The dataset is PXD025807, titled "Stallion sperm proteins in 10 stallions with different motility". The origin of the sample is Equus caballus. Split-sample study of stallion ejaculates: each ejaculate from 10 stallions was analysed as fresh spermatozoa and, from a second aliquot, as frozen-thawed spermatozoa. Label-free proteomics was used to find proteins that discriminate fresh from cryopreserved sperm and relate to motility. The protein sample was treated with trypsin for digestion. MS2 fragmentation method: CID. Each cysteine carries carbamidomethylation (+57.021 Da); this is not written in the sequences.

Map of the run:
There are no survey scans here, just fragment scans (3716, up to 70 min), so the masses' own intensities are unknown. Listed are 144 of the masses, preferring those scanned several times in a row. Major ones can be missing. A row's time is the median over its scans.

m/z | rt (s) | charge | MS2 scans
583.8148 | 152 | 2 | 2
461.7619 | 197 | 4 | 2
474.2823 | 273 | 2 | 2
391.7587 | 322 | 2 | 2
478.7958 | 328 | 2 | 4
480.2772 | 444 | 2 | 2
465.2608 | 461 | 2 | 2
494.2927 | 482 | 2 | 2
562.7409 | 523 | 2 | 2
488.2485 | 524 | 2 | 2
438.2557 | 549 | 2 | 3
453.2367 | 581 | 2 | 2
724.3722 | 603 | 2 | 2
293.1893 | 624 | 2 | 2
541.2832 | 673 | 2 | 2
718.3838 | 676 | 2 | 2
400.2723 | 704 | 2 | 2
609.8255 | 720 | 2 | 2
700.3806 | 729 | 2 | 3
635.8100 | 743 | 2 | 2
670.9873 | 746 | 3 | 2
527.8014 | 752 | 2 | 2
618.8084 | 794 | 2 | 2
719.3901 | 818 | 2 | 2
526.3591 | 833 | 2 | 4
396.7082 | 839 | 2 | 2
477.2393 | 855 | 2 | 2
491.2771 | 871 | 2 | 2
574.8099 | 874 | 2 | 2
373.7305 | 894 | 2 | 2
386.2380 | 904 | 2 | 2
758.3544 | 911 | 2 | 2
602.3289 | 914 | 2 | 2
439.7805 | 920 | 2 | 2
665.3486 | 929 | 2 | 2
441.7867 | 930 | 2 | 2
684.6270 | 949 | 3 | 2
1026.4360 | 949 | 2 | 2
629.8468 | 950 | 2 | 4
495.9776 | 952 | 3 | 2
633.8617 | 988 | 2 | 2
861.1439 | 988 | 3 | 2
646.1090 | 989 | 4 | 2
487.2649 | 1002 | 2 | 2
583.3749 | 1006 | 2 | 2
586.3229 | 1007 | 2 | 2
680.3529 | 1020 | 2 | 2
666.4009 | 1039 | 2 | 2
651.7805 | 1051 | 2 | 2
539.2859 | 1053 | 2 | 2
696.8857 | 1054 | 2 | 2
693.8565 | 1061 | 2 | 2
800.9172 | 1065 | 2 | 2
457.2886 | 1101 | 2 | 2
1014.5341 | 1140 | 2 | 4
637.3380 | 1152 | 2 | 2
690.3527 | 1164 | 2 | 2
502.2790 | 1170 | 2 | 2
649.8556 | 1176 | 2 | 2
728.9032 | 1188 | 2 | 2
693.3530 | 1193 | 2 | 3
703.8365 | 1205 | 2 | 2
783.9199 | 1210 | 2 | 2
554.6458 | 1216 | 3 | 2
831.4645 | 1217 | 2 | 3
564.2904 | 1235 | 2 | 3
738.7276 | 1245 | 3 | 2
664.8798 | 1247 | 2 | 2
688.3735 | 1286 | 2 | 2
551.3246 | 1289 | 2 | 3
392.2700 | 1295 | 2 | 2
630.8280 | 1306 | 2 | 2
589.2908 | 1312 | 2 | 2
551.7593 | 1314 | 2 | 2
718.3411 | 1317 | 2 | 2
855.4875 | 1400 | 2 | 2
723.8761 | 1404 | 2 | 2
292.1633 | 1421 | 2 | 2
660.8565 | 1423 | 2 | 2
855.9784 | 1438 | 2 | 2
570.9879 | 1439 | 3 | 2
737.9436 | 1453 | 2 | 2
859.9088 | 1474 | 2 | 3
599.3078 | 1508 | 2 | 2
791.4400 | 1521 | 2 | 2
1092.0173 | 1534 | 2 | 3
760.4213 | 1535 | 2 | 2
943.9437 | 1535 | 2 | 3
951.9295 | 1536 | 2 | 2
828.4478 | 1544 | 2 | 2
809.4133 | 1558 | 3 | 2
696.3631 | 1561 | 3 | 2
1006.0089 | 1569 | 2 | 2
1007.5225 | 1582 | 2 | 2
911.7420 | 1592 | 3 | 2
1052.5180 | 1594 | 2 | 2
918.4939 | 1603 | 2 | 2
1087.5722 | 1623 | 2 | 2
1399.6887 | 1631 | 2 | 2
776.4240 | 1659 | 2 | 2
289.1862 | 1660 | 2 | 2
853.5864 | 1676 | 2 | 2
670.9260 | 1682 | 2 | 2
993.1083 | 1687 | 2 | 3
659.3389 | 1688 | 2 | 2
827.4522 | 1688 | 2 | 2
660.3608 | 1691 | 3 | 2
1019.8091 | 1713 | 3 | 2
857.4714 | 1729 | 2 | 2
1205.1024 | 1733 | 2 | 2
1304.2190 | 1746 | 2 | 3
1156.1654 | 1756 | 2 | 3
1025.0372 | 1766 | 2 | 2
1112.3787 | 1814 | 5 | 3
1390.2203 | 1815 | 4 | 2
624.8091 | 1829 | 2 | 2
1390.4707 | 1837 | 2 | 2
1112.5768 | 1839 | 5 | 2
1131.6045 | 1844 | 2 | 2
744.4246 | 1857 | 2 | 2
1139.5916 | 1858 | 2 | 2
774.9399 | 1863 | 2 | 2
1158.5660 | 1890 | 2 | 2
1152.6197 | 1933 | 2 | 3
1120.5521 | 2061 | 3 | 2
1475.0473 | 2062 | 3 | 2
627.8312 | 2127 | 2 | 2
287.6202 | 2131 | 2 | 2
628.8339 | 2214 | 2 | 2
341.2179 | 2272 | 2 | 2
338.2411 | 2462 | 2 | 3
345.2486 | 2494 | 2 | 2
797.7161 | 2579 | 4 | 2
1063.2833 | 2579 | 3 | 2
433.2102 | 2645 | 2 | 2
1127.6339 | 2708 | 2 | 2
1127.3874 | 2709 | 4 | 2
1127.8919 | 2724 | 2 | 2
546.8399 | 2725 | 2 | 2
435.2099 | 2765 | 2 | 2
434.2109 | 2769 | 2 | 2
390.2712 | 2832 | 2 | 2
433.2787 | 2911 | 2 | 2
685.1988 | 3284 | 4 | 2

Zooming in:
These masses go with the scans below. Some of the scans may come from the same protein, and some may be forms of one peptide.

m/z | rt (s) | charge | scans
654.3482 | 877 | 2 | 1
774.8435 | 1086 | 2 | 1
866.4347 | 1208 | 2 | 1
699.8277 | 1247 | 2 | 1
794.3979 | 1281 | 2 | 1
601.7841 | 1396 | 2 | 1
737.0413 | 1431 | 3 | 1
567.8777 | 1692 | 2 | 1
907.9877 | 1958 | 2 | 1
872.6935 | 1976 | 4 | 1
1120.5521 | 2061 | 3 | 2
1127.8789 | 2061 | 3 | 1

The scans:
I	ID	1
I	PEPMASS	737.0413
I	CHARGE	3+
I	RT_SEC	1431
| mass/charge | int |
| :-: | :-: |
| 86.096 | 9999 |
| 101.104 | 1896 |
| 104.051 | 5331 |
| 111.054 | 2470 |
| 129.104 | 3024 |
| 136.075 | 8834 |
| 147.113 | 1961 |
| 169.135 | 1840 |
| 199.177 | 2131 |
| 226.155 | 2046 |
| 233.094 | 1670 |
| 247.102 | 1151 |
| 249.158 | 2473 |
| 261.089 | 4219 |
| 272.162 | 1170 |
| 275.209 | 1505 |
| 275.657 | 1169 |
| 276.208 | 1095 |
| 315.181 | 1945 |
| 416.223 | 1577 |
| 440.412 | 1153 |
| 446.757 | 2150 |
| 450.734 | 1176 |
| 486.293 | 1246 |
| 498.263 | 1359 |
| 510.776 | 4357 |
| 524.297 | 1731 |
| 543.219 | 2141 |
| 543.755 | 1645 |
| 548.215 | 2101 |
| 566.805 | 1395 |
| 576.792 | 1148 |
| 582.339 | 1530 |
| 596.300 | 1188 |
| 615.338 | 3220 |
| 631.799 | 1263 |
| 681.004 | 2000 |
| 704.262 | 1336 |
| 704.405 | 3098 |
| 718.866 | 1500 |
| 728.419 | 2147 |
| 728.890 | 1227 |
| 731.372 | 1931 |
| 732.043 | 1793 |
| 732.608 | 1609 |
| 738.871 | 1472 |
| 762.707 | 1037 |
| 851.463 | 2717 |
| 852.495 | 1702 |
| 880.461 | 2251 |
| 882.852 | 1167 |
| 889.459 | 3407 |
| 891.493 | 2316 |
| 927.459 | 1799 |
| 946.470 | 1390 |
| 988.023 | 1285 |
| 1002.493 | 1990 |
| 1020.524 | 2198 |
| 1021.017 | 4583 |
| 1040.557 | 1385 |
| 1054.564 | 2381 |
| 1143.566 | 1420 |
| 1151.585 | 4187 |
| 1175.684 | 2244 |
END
Marked peaks:
147.113: y(1)
275.209: y(2)
615.338: y(5)
728.419: y(6)
891.493: y(7)
1020.524: y(8)
510.776: y(8)(2+)
1151.585: y(9)
272.162: b(3)
129.104: y(1)-H2O
738.871: y(12)-H2O(2+)
927.459: b(8)-H2O
1040.557: b(9)-H2O
731.372: precursor-NH3(3+)
86.096: immonium L/I
104.051: immonium M
136.075: immonium Y
Matches:
1. GITWKEETLMEYLENPKK	90%
Protein: Cytochrome c (CYCS, P00004)

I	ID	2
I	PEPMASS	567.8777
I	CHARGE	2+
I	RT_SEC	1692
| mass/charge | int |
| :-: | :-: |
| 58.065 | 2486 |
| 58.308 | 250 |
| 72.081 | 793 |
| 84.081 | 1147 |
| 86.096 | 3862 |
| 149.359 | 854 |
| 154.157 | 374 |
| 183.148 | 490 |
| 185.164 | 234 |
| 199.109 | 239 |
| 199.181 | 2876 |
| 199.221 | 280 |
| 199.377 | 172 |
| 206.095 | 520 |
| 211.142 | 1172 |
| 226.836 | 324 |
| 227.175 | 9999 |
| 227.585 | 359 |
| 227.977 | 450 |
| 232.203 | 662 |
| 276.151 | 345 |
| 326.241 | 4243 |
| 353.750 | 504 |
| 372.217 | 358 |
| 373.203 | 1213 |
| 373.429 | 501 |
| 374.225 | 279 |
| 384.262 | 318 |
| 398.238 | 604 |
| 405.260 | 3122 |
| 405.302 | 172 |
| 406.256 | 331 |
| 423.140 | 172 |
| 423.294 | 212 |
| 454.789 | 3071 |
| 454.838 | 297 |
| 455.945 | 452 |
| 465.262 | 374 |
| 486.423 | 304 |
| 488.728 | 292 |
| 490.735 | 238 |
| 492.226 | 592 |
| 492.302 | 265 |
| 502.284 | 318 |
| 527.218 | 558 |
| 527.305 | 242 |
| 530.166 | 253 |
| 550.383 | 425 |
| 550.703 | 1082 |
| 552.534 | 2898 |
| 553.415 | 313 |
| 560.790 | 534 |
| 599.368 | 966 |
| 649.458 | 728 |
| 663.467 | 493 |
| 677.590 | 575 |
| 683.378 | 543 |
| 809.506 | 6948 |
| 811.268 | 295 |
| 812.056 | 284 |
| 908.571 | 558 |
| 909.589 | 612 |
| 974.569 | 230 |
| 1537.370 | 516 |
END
Marked peaks:
276.151: y(2)
373.203: y(3)
599.368: y(5)
809.506: y(7)
405.260: y(7)(2+)
908.571: y(8)
454.789: y(8)(2+)
227.175: b(2)
326.241: b(3)
423.294: b(4)
649.458: b(6)
199.181: a(2)
183.148: PL-CO internal
211.142: PL internal
72.081: immonium V
84.081: immonium K-NH3
86.096: immonium L/I
Matches:
1. LLVPLLLPEK	99%
Protein: CD68 molecule (MPDU1, F6XDV4)

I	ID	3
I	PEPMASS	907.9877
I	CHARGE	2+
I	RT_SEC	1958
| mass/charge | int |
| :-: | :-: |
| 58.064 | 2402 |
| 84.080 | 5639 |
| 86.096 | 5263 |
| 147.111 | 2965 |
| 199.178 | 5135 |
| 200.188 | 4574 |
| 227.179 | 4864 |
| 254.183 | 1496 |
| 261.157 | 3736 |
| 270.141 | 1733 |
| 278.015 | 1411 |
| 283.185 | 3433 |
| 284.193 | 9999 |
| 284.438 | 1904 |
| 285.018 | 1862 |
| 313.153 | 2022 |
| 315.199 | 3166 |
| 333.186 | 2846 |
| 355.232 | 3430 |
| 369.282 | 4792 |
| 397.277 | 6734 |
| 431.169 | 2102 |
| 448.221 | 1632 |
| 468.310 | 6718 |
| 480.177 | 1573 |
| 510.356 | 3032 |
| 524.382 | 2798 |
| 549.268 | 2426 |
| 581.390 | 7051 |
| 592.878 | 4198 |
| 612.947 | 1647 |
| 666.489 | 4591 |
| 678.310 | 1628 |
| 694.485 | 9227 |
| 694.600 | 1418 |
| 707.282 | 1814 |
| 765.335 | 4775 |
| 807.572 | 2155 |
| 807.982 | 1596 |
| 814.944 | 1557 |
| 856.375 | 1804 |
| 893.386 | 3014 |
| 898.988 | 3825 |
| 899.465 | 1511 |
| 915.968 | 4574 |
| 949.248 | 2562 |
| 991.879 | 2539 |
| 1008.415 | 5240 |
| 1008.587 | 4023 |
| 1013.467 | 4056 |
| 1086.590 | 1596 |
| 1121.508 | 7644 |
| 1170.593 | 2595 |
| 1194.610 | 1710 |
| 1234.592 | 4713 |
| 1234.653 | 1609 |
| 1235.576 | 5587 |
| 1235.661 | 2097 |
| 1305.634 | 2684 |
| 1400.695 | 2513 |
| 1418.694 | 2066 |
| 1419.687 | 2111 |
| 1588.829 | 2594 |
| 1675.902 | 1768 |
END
Marked peaks:
147.111: y(1)
333.186: y(2)
448.221: y(3)
549.268: y(4)
678.310: y(5)
765.335: y(6)
893.386: y(7)
1008.415: y(8)
1121.508: y(9)
1234.592: y(10)
1305.634: y(11)
1418.694: y(12)
1588.829: y(14)
227.179: b(2)
284.193: b(3)
397.277: b(4)
510.356: b(5)
694.485: b(7)
807.572: b(8)
1400.695: y(12)-H2O
199.178: a(2)
369.282: a(4)
666.489: a(7)
898.988: precursor-H2O(2+)
355.232: GILA internal
84.080: immonium K-NH3
86.096: immonium L/I
1419.687: y(12) M+1
Matches:
1. ILGILALIDQSETDWK	90%
Protein: inorganic diphosphatase (PPA2, A0A3Q2I8U5)

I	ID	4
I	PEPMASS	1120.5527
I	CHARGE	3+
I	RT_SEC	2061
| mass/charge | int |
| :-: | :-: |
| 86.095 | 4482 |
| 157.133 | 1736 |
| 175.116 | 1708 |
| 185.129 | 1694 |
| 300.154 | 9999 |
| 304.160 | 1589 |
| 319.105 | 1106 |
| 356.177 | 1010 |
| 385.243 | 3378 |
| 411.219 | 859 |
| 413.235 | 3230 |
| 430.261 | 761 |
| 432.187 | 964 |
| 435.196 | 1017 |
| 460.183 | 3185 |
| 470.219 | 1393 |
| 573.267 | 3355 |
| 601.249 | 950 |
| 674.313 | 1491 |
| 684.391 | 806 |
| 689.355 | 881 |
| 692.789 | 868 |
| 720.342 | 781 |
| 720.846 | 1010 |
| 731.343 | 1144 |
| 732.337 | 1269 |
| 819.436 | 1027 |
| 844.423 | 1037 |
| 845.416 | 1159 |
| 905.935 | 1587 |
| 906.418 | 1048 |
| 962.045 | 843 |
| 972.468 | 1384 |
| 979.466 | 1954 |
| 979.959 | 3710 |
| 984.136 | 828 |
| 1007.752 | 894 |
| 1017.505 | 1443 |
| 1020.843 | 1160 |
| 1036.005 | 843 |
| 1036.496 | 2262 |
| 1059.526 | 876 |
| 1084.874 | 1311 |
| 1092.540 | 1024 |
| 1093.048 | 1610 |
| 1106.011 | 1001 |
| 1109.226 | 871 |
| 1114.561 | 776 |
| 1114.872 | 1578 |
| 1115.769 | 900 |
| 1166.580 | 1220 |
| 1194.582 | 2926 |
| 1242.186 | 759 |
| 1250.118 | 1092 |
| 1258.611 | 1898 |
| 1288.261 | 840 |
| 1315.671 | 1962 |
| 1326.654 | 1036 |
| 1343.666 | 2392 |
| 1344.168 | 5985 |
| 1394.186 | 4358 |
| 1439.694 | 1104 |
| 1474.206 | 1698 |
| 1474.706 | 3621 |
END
Marked peaks:
175.116: y(1)
304.160: y(2)
435.196: y(3)
819.436: y(7)
1439.694: y(15)
720.342: y(15)(2+)
905.935: y(18)(2+)
979.466: y(19)(2+)
1036.005: y(20)(2+)
1092.540: y(21)(2+)
1194.582: y(23)(2+)
1258.611: y(24)(2+)
1343.666: y(26)(2+)
1394.186: y(27)(2+)
1474.206: y(28)(2+)
185.129: b(2)
300.154: b(3)
413.235: b(4)
573.267: b(5)
674.313: b(6)
731.343: b(7)
844.423: b(8)
972.468: b(9)
1250.118: y(24)-NH3(2+)
157.133: a(2)
385.243: a(4)
1114.561: precursor-H2O(3+)
1114.872: precursor-NH3(3+)
319.105: CTG internal
432.187: LCTG internal
460.183: ADLC internal
86.095: immonium L/I
720.846: y(15)(2+) M+1
979.959: y(19)(2+) M+1
1093.048: y(21)(2+) M+1
1344.168: y(26)(2+) M+1
1474.706: y(28)(2+) M+1
Matches:
1. LADLCTGLQGFLIFHSFGGGTGSGFASLLMER	99%
Protein: Tubulin alpha chain (LOC100072403, A0A3Q2HH45)

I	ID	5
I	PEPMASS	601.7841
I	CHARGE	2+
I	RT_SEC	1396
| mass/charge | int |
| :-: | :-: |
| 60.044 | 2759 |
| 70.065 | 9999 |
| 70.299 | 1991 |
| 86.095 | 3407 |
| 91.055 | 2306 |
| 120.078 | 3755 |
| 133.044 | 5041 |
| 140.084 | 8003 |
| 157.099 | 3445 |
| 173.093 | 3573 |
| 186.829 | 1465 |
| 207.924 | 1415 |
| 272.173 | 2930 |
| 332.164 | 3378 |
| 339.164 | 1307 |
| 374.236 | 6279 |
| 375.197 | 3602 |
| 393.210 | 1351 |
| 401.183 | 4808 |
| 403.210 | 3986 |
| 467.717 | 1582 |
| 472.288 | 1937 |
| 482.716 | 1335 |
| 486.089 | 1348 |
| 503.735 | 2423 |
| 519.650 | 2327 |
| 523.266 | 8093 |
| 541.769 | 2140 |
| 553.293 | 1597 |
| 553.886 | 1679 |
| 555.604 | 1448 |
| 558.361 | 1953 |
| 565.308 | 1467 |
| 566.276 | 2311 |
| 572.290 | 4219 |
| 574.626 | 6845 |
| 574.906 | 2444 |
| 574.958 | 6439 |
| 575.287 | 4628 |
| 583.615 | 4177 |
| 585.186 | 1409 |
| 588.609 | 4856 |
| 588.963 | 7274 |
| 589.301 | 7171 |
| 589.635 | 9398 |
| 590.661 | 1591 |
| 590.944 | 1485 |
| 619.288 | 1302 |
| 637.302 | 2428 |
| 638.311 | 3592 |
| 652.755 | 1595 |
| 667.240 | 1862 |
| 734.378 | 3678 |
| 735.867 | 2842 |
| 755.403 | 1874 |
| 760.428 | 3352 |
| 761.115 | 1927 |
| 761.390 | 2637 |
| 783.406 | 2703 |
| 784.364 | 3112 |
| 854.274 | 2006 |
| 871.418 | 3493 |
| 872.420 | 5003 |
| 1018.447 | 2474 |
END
Marked peaks:
272.173: y(2)
403.210: y(3)
566.276: y(4)
871.418: y(7)
332.164: b(3)
637.302: b(6)
401.183: b(4)-H2O
619.288: b(6)-H2O
60.044: a(1)
157.099: a(2)
70.065: immonium P
Matches:
1. SPFSFAYMPR	90%
Protein: a variant or close relative of Transcription factor A, mitochondrial (TFAM, A0A3Q2H4F5)

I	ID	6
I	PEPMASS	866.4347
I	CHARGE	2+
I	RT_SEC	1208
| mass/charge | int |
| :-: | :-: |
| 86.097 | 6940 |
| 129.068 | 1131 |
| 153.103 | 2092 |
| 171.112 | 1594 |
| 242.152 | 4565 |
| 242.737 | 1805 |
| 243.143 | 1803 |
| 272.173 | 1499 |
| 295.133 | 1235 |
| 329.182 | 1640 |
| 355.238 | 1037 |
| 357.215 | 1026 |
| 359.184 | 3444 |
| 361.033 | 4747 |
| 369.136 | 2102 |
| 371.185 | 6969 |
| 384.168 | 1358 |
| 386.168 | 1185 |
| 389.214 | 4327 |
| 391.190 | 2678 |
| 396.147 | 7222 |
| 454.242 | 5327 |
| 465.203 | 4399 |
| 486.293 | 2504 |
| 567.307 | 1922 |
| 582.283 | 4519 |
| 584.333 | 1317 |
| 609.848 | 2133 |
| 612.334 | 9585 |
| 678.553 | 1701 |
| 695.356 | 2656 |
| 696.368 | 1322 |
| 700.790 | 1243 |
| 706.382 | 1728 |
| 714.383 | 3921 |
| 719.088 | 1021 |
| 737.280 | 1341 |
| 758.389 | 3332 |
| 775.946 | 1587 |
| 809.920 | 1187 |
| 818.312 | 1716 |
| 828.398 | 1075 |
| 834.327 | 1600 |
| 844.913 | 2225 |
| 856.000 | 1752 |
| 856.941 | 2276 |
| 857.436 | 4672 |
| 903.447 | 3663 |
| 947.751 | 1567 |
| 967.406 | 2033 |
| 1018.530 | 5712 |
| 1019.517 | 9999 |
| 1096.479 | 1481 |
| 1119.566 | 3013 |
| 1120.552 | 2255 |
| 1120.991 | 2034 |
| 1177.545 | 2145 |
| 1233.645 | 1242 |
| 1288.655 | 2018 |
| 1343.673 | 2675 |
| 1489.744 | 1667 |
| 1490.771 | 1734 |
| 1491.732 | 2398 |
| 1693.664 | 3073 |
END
Marked peaks:
706.382: y(6)
1019.517: y(9)
1120.552: y(10)
1233.645: y(11)
242.152: b(2)
371.185: b(3)
612.334: b(5)
1343.673: b(12)
696.368: b(6)-NH3
857.436: precursor-H2O(2+)
386.168: QEQ internal
86.097: immonium L/I
Matches:
1. LQEQLTPSQ[Deamidated]MVSLEK	75%
2. LQEQLTPSQMVSLEK with an M+1 precursor	5%
A deamidated peptide is hard to tell from a heavier isotope of the unmodified one.
Protein: Transcription factor A, mitochondrial (TFAM, A0A3Q2H4F5), if the peptide is right

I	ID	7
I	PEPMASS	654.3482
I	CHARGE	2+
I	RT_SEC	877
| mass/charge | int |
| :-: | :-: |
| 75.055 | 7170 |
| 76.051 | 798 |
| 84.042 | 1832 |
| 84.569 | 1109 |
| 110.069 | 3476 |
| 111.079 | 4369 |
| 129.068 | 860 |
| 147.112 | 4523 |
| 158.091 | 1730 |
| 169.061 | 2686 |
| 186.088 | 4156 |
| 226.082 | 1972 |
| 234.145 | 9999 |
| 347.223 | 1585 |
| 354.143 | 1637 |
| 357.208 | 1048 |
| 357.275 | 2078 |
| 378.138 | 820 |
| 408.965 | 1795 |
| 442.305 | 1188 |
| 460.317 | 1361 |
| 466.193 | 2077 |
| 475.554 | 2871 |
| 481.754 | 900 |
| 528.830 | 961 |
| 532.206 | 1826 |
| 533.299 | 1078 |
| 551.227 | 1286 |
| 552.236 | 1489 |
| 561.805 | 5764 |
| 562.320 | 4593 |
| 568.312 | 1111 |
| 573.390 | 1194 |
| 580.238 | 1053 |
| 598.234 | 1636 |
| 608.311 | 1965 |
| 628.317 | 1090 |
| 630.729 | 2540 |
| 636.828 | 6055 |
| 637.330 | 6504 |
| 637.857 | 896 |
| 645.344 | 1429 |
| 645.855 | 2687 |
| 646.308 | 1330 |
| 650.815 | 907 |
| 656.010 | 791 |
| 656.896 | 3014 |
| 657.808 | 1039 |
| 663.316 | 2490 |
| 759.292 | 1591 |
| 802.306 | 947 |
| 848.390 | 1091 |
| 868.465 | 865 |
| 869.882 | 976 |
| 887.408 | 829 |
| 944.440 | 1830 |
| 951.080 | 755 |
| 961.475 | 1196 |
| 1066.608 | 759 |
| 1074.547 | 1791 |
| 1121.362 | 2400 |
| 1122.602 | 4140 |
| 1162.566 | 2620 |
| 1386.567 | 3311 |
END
Marked peaks:
147.112: y(1)
234.145: y(2)
347.223: y(3)
460.317: y(4)
573.390: y(5)
533.299: y(9)(2+)
1122.602: y(10)
561.805: y(10)(2+)
186.088: b(2)
848.390: b(8)
961.475: b(9)
1074.547: b(10)
442.305: y(4)-H2O
169.061: b(2)-NH3
226.082: b(3)-NH3
580.238: b(6)-H2O
944.440: b(9)-NH3
158.091: a(2)
645.344: precursor-H2O(2+)
110.069: immonium H
Matches:
1. GQGPEEHILLSK	99%
Protein: SPATA31-like domain-containing protein (A0A5F5PL06)

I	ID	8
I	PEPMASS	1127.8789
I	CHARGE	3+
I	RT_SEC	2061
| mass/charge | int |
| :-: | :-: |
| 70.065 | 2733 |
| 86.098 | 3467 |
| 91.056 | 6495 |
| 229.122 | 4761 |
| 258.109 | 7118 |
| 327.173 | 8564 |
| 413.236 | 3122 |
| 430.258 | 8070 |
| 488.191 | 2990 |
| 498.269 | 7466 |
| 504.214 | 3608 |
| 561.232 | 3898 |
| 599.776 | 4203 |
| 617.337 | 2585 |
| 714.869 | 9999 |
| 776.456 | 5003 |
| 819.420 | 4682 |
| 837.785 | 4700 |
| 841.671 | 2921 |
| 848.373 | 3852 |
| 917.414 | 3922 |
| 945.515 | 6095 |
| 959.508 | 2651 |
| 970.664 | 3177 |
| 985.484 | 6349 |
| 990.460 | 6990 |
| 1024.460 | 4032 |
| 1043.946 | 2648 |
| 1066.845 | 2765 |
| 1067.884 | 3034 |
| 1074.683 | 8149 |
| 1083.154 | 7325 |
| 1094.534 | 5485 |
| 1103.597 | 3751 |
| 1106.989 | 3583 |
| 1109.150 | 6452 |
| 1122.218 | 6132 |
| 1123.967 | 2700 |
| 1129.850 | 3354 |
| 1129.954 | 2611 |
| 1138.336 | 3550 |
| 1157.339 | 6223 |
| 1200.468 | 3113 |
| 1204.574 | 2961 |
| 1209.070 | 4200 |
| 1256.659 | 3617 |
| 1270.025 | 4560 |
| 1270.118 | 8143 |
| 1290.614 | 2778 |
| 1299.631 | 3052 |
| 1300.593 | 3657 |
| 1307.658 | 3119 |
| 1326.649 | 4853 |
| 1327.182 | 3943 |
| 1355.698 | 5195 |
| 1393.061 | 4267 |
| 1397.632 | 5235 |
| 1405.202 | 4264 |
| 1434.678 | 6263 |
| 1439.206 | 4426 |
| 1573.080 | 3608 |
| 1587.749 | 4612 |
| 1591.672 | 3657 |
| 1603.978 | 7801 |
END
Marked peaks:
1290.614: y(12)
990.460: y(19)(2+)
1405.202: y(27)(2+)
413.236: b(4)
1094.534: y(21)-H2O(2+)
1122.218: precursor-NH3(3+)
86.098: immonium L/I
Matches:
1. LADLCTGLQGFLIFHSFGGGTGSGFASLLMER and a sodium ion in place of a proton (+21.982 Da), position not fixed by the fragments	40%
Protein: Tubulin alpha chain (LOC100072403, A0A3Q2HH45), if the peptide is right

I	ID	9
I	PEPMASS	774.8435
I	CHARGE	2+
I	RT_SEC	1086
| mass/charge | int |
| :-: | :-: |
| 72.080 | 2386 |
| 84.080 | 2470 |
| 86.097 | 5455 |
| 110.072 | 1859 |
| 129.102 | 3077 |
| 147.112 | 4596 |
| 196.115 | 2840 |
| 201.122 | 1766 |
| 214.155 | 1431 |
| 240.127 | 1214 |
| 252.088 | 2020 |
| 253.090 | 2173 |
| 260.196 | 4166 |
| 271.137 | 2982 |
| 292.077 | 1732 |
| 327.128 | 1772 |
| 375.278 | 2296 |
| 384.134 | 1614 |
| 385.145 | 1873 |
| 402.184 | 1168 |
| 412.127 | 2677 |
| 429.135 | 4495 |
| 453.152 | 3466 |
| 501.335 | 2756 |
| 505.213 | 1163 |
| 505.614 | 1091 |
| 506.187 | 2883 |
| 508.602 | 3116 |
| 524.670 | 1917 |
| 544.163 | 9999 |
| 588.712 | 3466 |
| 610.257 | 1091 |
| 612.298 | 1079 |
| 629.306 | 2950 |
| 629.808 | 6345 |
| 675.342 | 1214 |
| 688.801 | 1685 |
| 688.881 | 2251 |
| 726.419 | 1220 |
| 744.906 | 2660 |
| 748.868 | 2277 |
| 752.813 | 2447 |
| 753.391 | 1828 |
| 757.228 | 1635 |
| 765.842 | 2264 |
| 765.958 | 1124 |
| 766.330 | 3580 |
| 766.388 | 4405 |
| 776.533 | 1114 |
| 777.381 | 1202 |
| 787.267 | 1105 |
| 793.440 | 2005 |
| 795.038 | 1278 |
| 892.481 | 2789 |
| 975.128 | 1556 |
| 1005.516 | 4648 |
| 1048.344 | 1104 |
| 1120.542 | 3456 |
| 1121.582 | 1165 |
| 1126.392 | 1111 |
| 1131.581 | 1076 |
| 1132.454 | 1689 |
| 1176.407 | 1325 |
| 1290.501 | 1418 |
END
Marked peaks:
147.112: y(1)
260.196: y(2)
501.335: y(4)
793.440: y(6)
1005.516: y(8)
1120.542: y(9)
629.306: y(10)(2+)
292.077: b(2)
429.135: b(3)
544.163: b(4)
1048.344: b(8)
524.670: b(8)(2+)
1176.407: b(9)
588.712: b(9)(2+)
129.102: y(1)-H2O
765.842: precursor-H2O(2+)
766.330: precursor-NH3(2+)
253.090: HD internal
384.134: MHD internal
84.080: immonium K-NH3
86.097: immonium L/I
110.072: immonium H
Matches:
1. CMHDPDYEQLLK	99%
Protein: L-amino-acid oxidase (IL4I1, A0A5F5PJ15)

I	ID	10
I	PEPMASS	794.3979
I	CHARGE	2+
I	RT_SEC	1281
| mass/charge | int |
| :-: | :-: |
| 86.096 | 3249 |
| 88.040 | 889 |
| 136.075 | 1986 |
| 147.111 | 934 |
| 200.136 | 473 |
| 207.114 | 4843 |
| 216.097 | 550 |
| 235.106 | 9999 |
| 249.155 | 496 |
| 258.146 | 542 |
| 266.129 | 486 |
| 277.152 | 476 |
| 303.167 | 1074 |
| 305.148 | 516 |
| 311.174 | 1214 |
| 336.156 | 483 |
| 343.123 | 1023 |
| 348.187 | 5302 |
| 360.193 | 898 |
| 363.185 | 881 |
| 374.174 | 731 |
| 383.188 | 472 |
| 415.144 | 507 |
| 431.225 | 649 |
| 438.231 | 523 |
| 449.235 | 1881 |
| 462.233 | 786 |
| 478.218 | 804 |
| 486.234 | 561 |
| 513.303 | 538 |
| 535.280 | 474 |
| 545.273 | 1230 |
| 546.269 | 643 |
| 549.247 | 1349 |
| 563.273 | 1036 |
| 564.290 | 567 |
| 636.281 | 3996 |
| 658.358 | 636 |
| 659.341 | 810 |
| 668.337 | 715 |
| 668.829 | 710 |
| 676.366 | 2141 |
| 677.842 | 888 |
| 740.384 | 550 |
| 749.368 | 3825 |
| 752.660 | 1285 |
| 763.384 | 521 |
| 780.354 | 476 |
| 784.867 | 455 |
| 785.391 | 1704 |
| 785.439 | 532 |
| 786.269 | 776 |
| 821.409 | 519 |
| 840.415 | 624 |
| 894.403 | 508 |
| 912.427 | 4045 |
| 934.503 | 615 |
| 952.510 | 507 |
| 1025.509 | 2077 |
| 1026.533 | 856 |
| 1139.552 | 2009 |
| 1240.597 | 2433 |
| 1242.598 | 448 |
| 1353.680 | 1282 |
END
Marked peaks:
147.111: y(1)
363.185: y(3)
478.218: y(4)
549.247: y(5)
636.281: y(6)
749.368: y(7)
912.427: y(8)
1025.509: y(9)
1139.552: y(10)
1240.597: y(11)
1353.680: y(12)
235.106: b(2)
348.187: b(3)
449.235: b(4)
563.273: b(5)
676.366: b(6)
952.510: b(8)
258.146: y(2)-H2O
668.337: y(12)-H2O(2+)
668.829: y(12)-NH3(2+)
431.225: b(4)-H2O
545.273: b(5)-H2O
658.358: b(6)-H2O
659.341: b(6)-NH3
821.409: b(7)-H2O
934.503: b(8)-H2O
207.114: a(2)
785.391: precursor-H2O(2+)
216.097: TN internal
277.152: YL internal
86.096: immonium L/I
88.040: immonium D
136.075: immonium Y
Matches:
1. AYLTNLYLSADSEK	99%
Protein: 5'-nucleotidase, cytosolic IB (NT5C1B, F7AJ59)

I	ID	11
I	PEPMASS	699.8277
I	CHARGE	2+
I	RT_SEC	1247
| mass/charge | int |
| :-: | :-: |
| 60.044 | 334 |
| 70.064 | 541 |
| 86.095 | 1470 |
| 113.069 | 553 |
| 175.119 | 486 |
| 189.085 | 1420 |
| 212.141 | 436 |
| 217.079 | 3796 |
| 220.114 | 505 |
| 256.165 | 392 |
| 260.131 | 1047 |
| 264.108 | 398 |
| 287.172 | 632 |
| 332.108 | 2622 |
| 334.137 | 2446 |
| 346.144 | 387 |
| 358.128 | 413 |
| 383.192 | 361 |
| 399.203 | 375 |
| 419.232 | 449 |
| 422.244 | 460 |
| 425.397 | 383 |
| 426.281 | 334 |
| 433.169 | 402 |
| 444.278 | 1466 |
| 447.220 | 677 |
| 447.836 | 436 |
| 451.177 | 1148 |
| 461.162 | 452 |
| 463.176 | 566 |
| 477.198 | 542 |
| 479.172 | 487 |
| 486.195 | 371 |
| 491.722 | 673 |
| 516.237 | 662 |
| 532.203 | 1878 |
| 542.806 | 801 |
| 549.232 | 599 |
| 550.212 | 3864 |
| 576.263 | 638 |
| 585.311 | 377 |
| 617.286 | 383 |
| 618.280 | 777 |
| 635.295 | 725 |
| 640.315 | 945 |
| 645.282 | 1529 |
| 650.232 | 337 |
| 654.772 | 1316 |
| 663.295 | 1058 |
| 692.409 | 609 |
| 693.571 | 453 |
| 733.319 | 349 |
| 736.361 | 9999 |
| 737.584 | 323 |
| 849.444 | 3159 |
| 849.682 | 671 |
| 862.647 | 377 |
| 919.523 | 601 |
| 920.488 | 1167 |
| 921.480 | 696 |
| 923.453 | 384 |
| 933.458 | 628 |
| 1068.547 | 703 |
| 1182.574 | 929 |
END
Marked peaks:
175.119: y(1)
736.361: y(6)
849.444: y(7)
920.488: y(8)
1182.574: y(10)
217.079: b(2)
332.108: b(3)
479.172: b(4)
550.212: b(5)
663.295: b(6)
461.162: b(4)-H2O
532.203: b(5)-H2O
645.282: b(6)-H2O
60.044: a(1)
189.085: a(2)
334.137: DFA internal
447.220: DFAL internal
70.064: immonium P
86.095: immonium L/I
Matches:
1. SEDFALPSYVDR	99%
Protein: Cytochrome c oxidase subunit 4 isoform 1, mitochondrial (COX4I1, F6ZKC8)

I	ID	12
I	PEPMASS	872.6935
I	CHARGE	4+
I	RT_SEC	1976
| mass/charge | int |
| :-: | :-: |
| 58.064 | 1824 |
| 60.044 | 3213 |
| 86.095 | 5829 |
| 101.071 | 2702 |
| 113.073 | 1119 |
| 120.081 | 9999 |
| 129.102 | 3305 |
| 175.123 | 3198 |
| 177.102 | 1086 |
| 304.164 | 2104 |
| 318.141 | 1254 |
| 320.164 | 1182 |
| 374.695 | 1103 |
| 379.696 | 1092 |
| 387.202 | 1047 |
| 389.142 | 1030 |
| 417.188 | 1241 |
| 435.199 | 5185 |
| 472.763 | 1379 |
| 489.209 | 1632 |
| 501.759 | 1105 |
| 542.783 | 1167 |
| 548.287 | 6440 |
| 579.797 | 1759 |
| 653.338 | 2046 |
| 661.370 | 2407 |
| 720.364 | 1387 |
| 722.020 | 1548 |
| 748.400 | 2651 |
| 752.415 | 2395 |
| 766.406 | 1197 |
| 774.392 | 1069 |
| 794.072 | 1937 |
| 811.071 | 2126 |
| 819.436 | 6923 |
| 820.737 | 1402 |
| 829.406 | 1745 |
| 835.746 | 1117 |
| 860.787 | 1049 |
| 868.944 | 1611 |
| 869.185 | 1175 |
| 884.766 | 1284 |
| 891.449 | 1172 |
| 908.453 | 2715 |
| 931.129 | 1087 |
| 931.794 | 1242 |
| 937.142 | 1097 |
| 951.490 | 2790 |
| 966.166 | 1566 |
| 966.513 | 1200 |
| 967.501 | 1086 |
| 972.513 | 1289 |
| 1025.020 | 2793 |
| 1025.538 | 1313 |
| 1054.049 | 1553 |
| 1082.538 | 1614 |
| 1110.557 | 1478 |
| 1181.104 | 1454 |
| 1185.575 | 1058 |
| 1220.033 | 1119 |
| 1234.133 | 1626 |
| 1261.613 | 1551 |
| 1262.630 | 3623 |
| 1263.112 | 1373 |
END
Compared with scan 4, this peptide measures about 128.11 Da heavier. Recurring here: that scan's y(2), y(3) and y(7). Shifted by that mass: scan 4's b(8) to 972.513 (b(9) here).
Marked peaks:
304.164: y(2)
435.199: y(3)
548.287: y(4)
661.370: y(5)
748.400: y(6)
819.436: y(7)
966.513: y(8)
1110.557: y(10)
720.364: y(15)(2+)
972.513: b(9)
951.490: b(17)(2+)
1025.020: b(18)(2+)
774.392: b(22)(3+)
1261.613: b(25)(2+)
417.188: y(3)-H2O
1185.575: y(23)-H2O(2+)
1181.104: b(23)-NH3(2+)
60.044: immonium S
86.095: immonium L/I
101.071: immonium Q
120.081: immonium F
Matches:
1. KLADLCTGLQGFLIFHSFGGGTGSGFASLLMER	90%
Protein: Tubulin alpha chain (LOC100072403, A0A3Q2HH45)

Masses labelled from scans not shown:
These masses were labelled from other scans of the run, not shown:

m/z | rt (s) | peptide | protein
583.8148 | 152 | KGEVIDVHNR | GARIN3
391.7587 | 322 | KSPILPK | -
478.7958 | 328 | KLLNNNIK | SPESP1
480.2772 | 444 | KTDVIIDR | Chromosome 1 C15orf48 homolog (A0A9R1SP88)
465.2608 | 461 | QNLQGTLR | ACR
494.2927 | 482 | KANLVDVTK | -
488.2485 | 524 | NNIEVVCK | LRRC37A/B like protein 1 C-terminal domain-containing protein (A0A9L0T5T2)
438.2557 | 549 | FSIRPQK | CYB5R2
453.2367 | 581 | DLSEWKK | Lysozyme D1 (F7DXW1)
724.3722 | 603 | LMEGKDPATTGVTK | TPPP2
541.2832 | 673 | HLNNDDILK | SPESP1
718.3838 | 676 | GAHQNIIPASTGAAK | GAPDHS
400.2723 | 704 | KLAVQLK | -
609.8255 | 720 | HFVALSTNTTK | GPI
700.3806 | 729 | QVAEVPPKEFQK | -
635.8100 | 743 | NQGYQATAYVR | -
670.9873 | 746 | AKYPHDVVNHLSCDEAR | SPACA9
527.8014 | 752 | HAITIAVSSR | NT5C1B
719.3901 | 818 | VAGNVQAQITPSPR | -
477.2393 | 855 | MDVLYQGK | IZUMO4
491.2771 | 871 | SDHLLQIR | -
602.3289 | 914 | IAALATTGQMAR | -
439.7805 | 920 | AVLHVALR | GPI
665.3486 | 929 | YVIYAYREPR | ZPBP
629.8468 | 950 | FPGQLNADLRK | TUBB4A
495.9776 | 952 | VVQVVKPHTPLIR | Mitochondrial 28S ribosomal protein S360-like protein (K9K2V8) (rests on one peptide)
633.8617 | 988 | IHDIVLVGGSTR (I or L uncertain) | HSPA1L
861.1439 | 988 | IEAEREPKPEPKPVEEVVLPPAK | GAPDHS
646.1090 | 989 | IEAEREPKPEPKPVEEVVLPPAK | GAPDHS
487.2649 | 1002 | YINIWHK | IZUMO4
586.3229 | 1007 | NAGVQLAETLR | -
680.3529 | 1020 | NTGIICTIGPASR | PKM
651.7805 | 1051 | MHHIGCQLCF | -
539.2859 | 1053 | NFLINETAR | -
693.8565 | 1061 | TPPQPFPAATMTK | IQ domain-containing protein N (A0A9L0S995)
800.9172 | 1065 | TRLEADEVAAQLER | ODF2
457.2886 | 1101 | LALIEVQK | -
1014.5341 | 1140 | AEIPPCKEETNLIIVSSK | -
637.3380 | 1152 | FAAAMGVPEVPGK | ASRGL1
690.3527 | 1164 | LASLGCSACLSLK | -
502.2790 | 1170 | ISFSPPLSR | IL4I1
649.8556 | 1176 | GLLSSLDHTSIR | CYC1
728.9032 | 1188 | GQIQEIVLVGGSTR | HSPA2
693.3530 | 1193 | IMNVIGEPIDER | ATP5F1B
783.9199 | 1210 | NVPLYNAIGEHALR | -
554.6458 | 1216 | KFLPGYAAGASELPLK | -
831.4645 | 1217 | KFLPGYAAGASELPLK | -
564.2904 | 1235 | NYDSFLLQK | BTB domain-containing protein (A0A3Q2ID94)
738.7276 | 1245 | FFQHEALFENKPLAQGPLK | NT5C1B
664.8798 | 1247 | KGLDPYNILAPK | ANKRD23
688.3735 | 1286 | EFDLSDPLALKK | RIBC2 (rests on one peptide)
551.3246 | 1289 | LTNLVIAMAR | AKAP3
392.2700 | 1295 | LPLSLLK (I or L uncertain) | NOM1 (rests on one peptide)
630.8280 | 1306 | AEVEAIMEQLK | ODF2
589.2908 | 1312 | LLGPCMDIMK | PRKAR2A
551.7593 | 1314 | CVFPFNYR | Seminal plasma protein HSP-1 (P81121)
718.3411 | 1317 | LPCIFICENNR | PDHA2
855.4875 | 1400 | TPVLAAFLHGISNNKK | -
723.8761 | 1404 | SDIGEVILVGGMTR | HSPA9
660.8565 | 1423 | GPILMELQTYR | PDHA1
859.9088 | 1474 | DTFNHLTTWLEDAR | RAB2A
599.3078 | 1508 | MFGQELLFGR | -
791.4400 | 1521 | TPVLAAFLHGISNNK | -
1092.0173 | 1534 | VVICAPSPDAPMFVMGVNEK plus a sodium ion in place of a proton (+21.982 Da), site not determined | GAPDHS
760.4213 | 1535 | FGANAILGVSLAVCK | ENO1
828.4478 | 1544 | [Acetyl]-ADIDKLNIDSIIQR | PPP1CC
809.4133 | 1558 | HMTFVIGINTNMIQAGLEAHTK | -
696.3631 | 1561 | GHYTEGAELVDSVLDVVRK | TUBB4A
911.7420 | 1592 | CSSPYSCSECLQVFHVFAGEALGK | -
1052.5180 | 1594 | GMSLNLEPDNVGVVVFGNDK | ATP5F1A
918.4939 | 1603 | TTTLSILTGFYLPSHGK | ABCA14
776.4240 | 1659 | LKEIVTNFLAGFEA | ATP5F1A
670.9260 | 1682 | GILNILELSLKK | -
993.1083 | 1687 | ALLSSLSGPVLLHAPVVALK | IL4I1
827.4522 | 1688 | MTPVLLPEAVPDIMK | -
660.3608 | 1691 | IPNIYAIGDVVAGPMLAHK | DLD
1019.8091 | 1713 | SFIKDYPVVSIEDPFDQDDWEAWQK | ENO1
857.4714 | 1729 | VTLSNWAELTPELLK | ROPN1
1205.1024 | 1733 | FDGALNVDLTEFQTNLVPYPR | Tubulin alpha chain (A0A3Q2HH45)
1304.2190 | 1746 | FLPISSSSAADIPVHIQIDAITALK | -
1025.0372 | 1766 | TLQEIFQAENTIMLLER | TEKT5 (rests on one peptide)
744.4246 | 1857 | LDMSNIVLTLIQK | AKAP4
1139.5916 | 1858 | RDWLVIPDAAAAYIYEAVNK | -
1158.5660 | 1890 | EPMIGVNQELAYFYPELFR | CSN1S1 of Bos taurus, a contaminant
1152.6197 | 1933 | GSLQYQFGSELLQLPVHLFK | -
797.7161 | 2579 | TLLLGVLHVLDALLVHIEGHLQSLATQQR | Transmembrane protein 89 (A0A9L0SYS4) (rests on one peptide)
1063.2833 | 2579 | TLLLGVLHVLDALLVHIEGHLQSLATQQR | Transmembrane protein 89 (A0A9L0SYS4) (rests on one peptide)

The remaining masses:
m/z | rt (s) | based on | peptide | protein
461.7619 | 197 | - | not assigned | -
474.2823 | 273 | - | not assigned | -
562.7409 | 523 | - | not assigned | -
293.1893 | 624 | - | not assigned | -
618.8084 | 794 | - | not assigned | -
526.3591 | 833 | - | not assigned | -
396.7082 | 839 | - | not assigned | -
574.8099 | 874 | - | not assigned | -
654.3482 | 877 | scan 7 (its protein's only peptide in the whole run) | GQGPEEHILLSK | SPATA31-like domain-containing protein (A0A5F5PL06) (rests on one peptide)
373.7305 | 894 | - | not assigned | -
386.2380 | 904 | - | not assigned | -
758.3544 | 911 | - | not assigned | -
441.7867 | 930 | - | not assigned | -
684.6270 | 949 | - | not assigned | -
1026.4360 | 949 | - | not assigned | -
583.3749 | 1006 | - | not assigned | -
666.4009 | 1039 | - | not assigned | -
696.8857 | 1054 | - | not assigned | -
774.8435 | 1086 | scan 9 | CMHDPDYEQLLK | IL4I1
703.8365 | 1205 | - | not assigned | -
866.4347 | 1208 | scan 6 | LQEQLTPSQ[Deamidated]MVSLEK (uncertain) | TFAM, if the peptide is right
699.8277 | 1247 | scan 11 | SEDFALPSYVDR | COX4I1
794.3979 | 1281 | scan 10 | AYLTNLYLSADSEK | NT5C1B
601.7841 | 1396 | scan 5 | SPFSFAYMPR | a variant or close relative of TFAM
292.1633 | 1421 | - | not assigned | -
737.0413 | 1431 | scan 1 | GITWKEETLMEYLENPKK | CYCS
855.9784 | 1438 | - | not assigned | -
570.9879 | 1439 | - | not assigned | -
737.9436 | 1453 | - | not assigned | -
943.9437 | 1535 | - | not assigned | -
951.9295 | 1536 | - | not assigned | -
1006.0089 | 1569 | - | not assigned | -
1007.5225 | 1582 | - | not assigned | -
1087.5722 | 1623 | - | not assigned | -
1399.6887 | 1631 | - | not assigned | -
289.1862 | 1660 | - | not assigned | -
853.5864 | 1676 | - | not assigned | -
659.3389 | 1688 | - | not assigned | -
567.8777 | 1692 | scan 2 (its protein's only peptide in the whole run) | LLVPLLLPEK | MPDU1 (rests on one peptide)
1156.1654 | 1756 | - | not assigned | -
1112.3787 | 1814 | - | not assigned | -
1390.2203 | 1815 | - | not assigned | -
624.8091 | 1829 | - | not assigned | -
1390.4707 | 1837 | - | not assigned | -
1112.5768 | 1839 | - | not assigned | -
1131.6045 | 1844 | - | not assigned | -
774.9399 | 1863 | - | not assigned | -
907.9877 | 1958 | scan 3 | ILGILALIDQSETDWK | PPA2
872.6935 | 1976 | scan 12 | KLADLCTGLQGFLIFHSFGGGTGSGFASLLMER | Tubulin alpha chain (A0A3Q2HH45)
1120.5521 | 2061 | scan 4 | LADLCTGLQGFLIFHSFGGGTGSGFASLLMER | Tubulin alpha chain (A0A3Q2HH45)
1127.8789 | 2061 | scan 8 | LADLCTGLQGFLIFHSFGGGTGSGFASLLMER with a sodium ion in place of a proton (+21.982 Da); the site is not settled (only a guess) | Tubulin alpha chain (A0A3Q2HH45), if the peptide is right
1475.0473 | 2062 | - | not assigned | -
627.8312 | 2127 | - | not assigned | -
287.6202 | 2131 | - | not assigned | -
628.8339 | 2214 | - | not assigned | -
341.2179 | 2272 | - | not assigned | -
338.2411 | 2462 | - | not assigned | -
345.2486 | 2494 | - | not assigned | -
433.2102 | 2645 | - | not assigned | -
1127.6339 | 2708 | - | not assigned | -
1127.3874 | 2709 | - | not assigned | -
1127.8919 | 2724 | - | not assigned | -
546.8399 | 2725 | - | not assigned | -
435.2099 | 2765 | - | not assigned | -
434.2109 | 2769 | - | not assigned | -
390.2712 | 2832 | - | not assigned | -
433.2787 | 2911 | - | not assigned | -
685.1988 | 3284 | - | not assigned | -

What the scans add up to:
- Scans 4 and 12: 2 peptides of Tubulin alpha chain (LOC100072403, A0A3Q2HH45). These scans cover residues 209-241 of its 535 residues. Scan 8 may belong here too.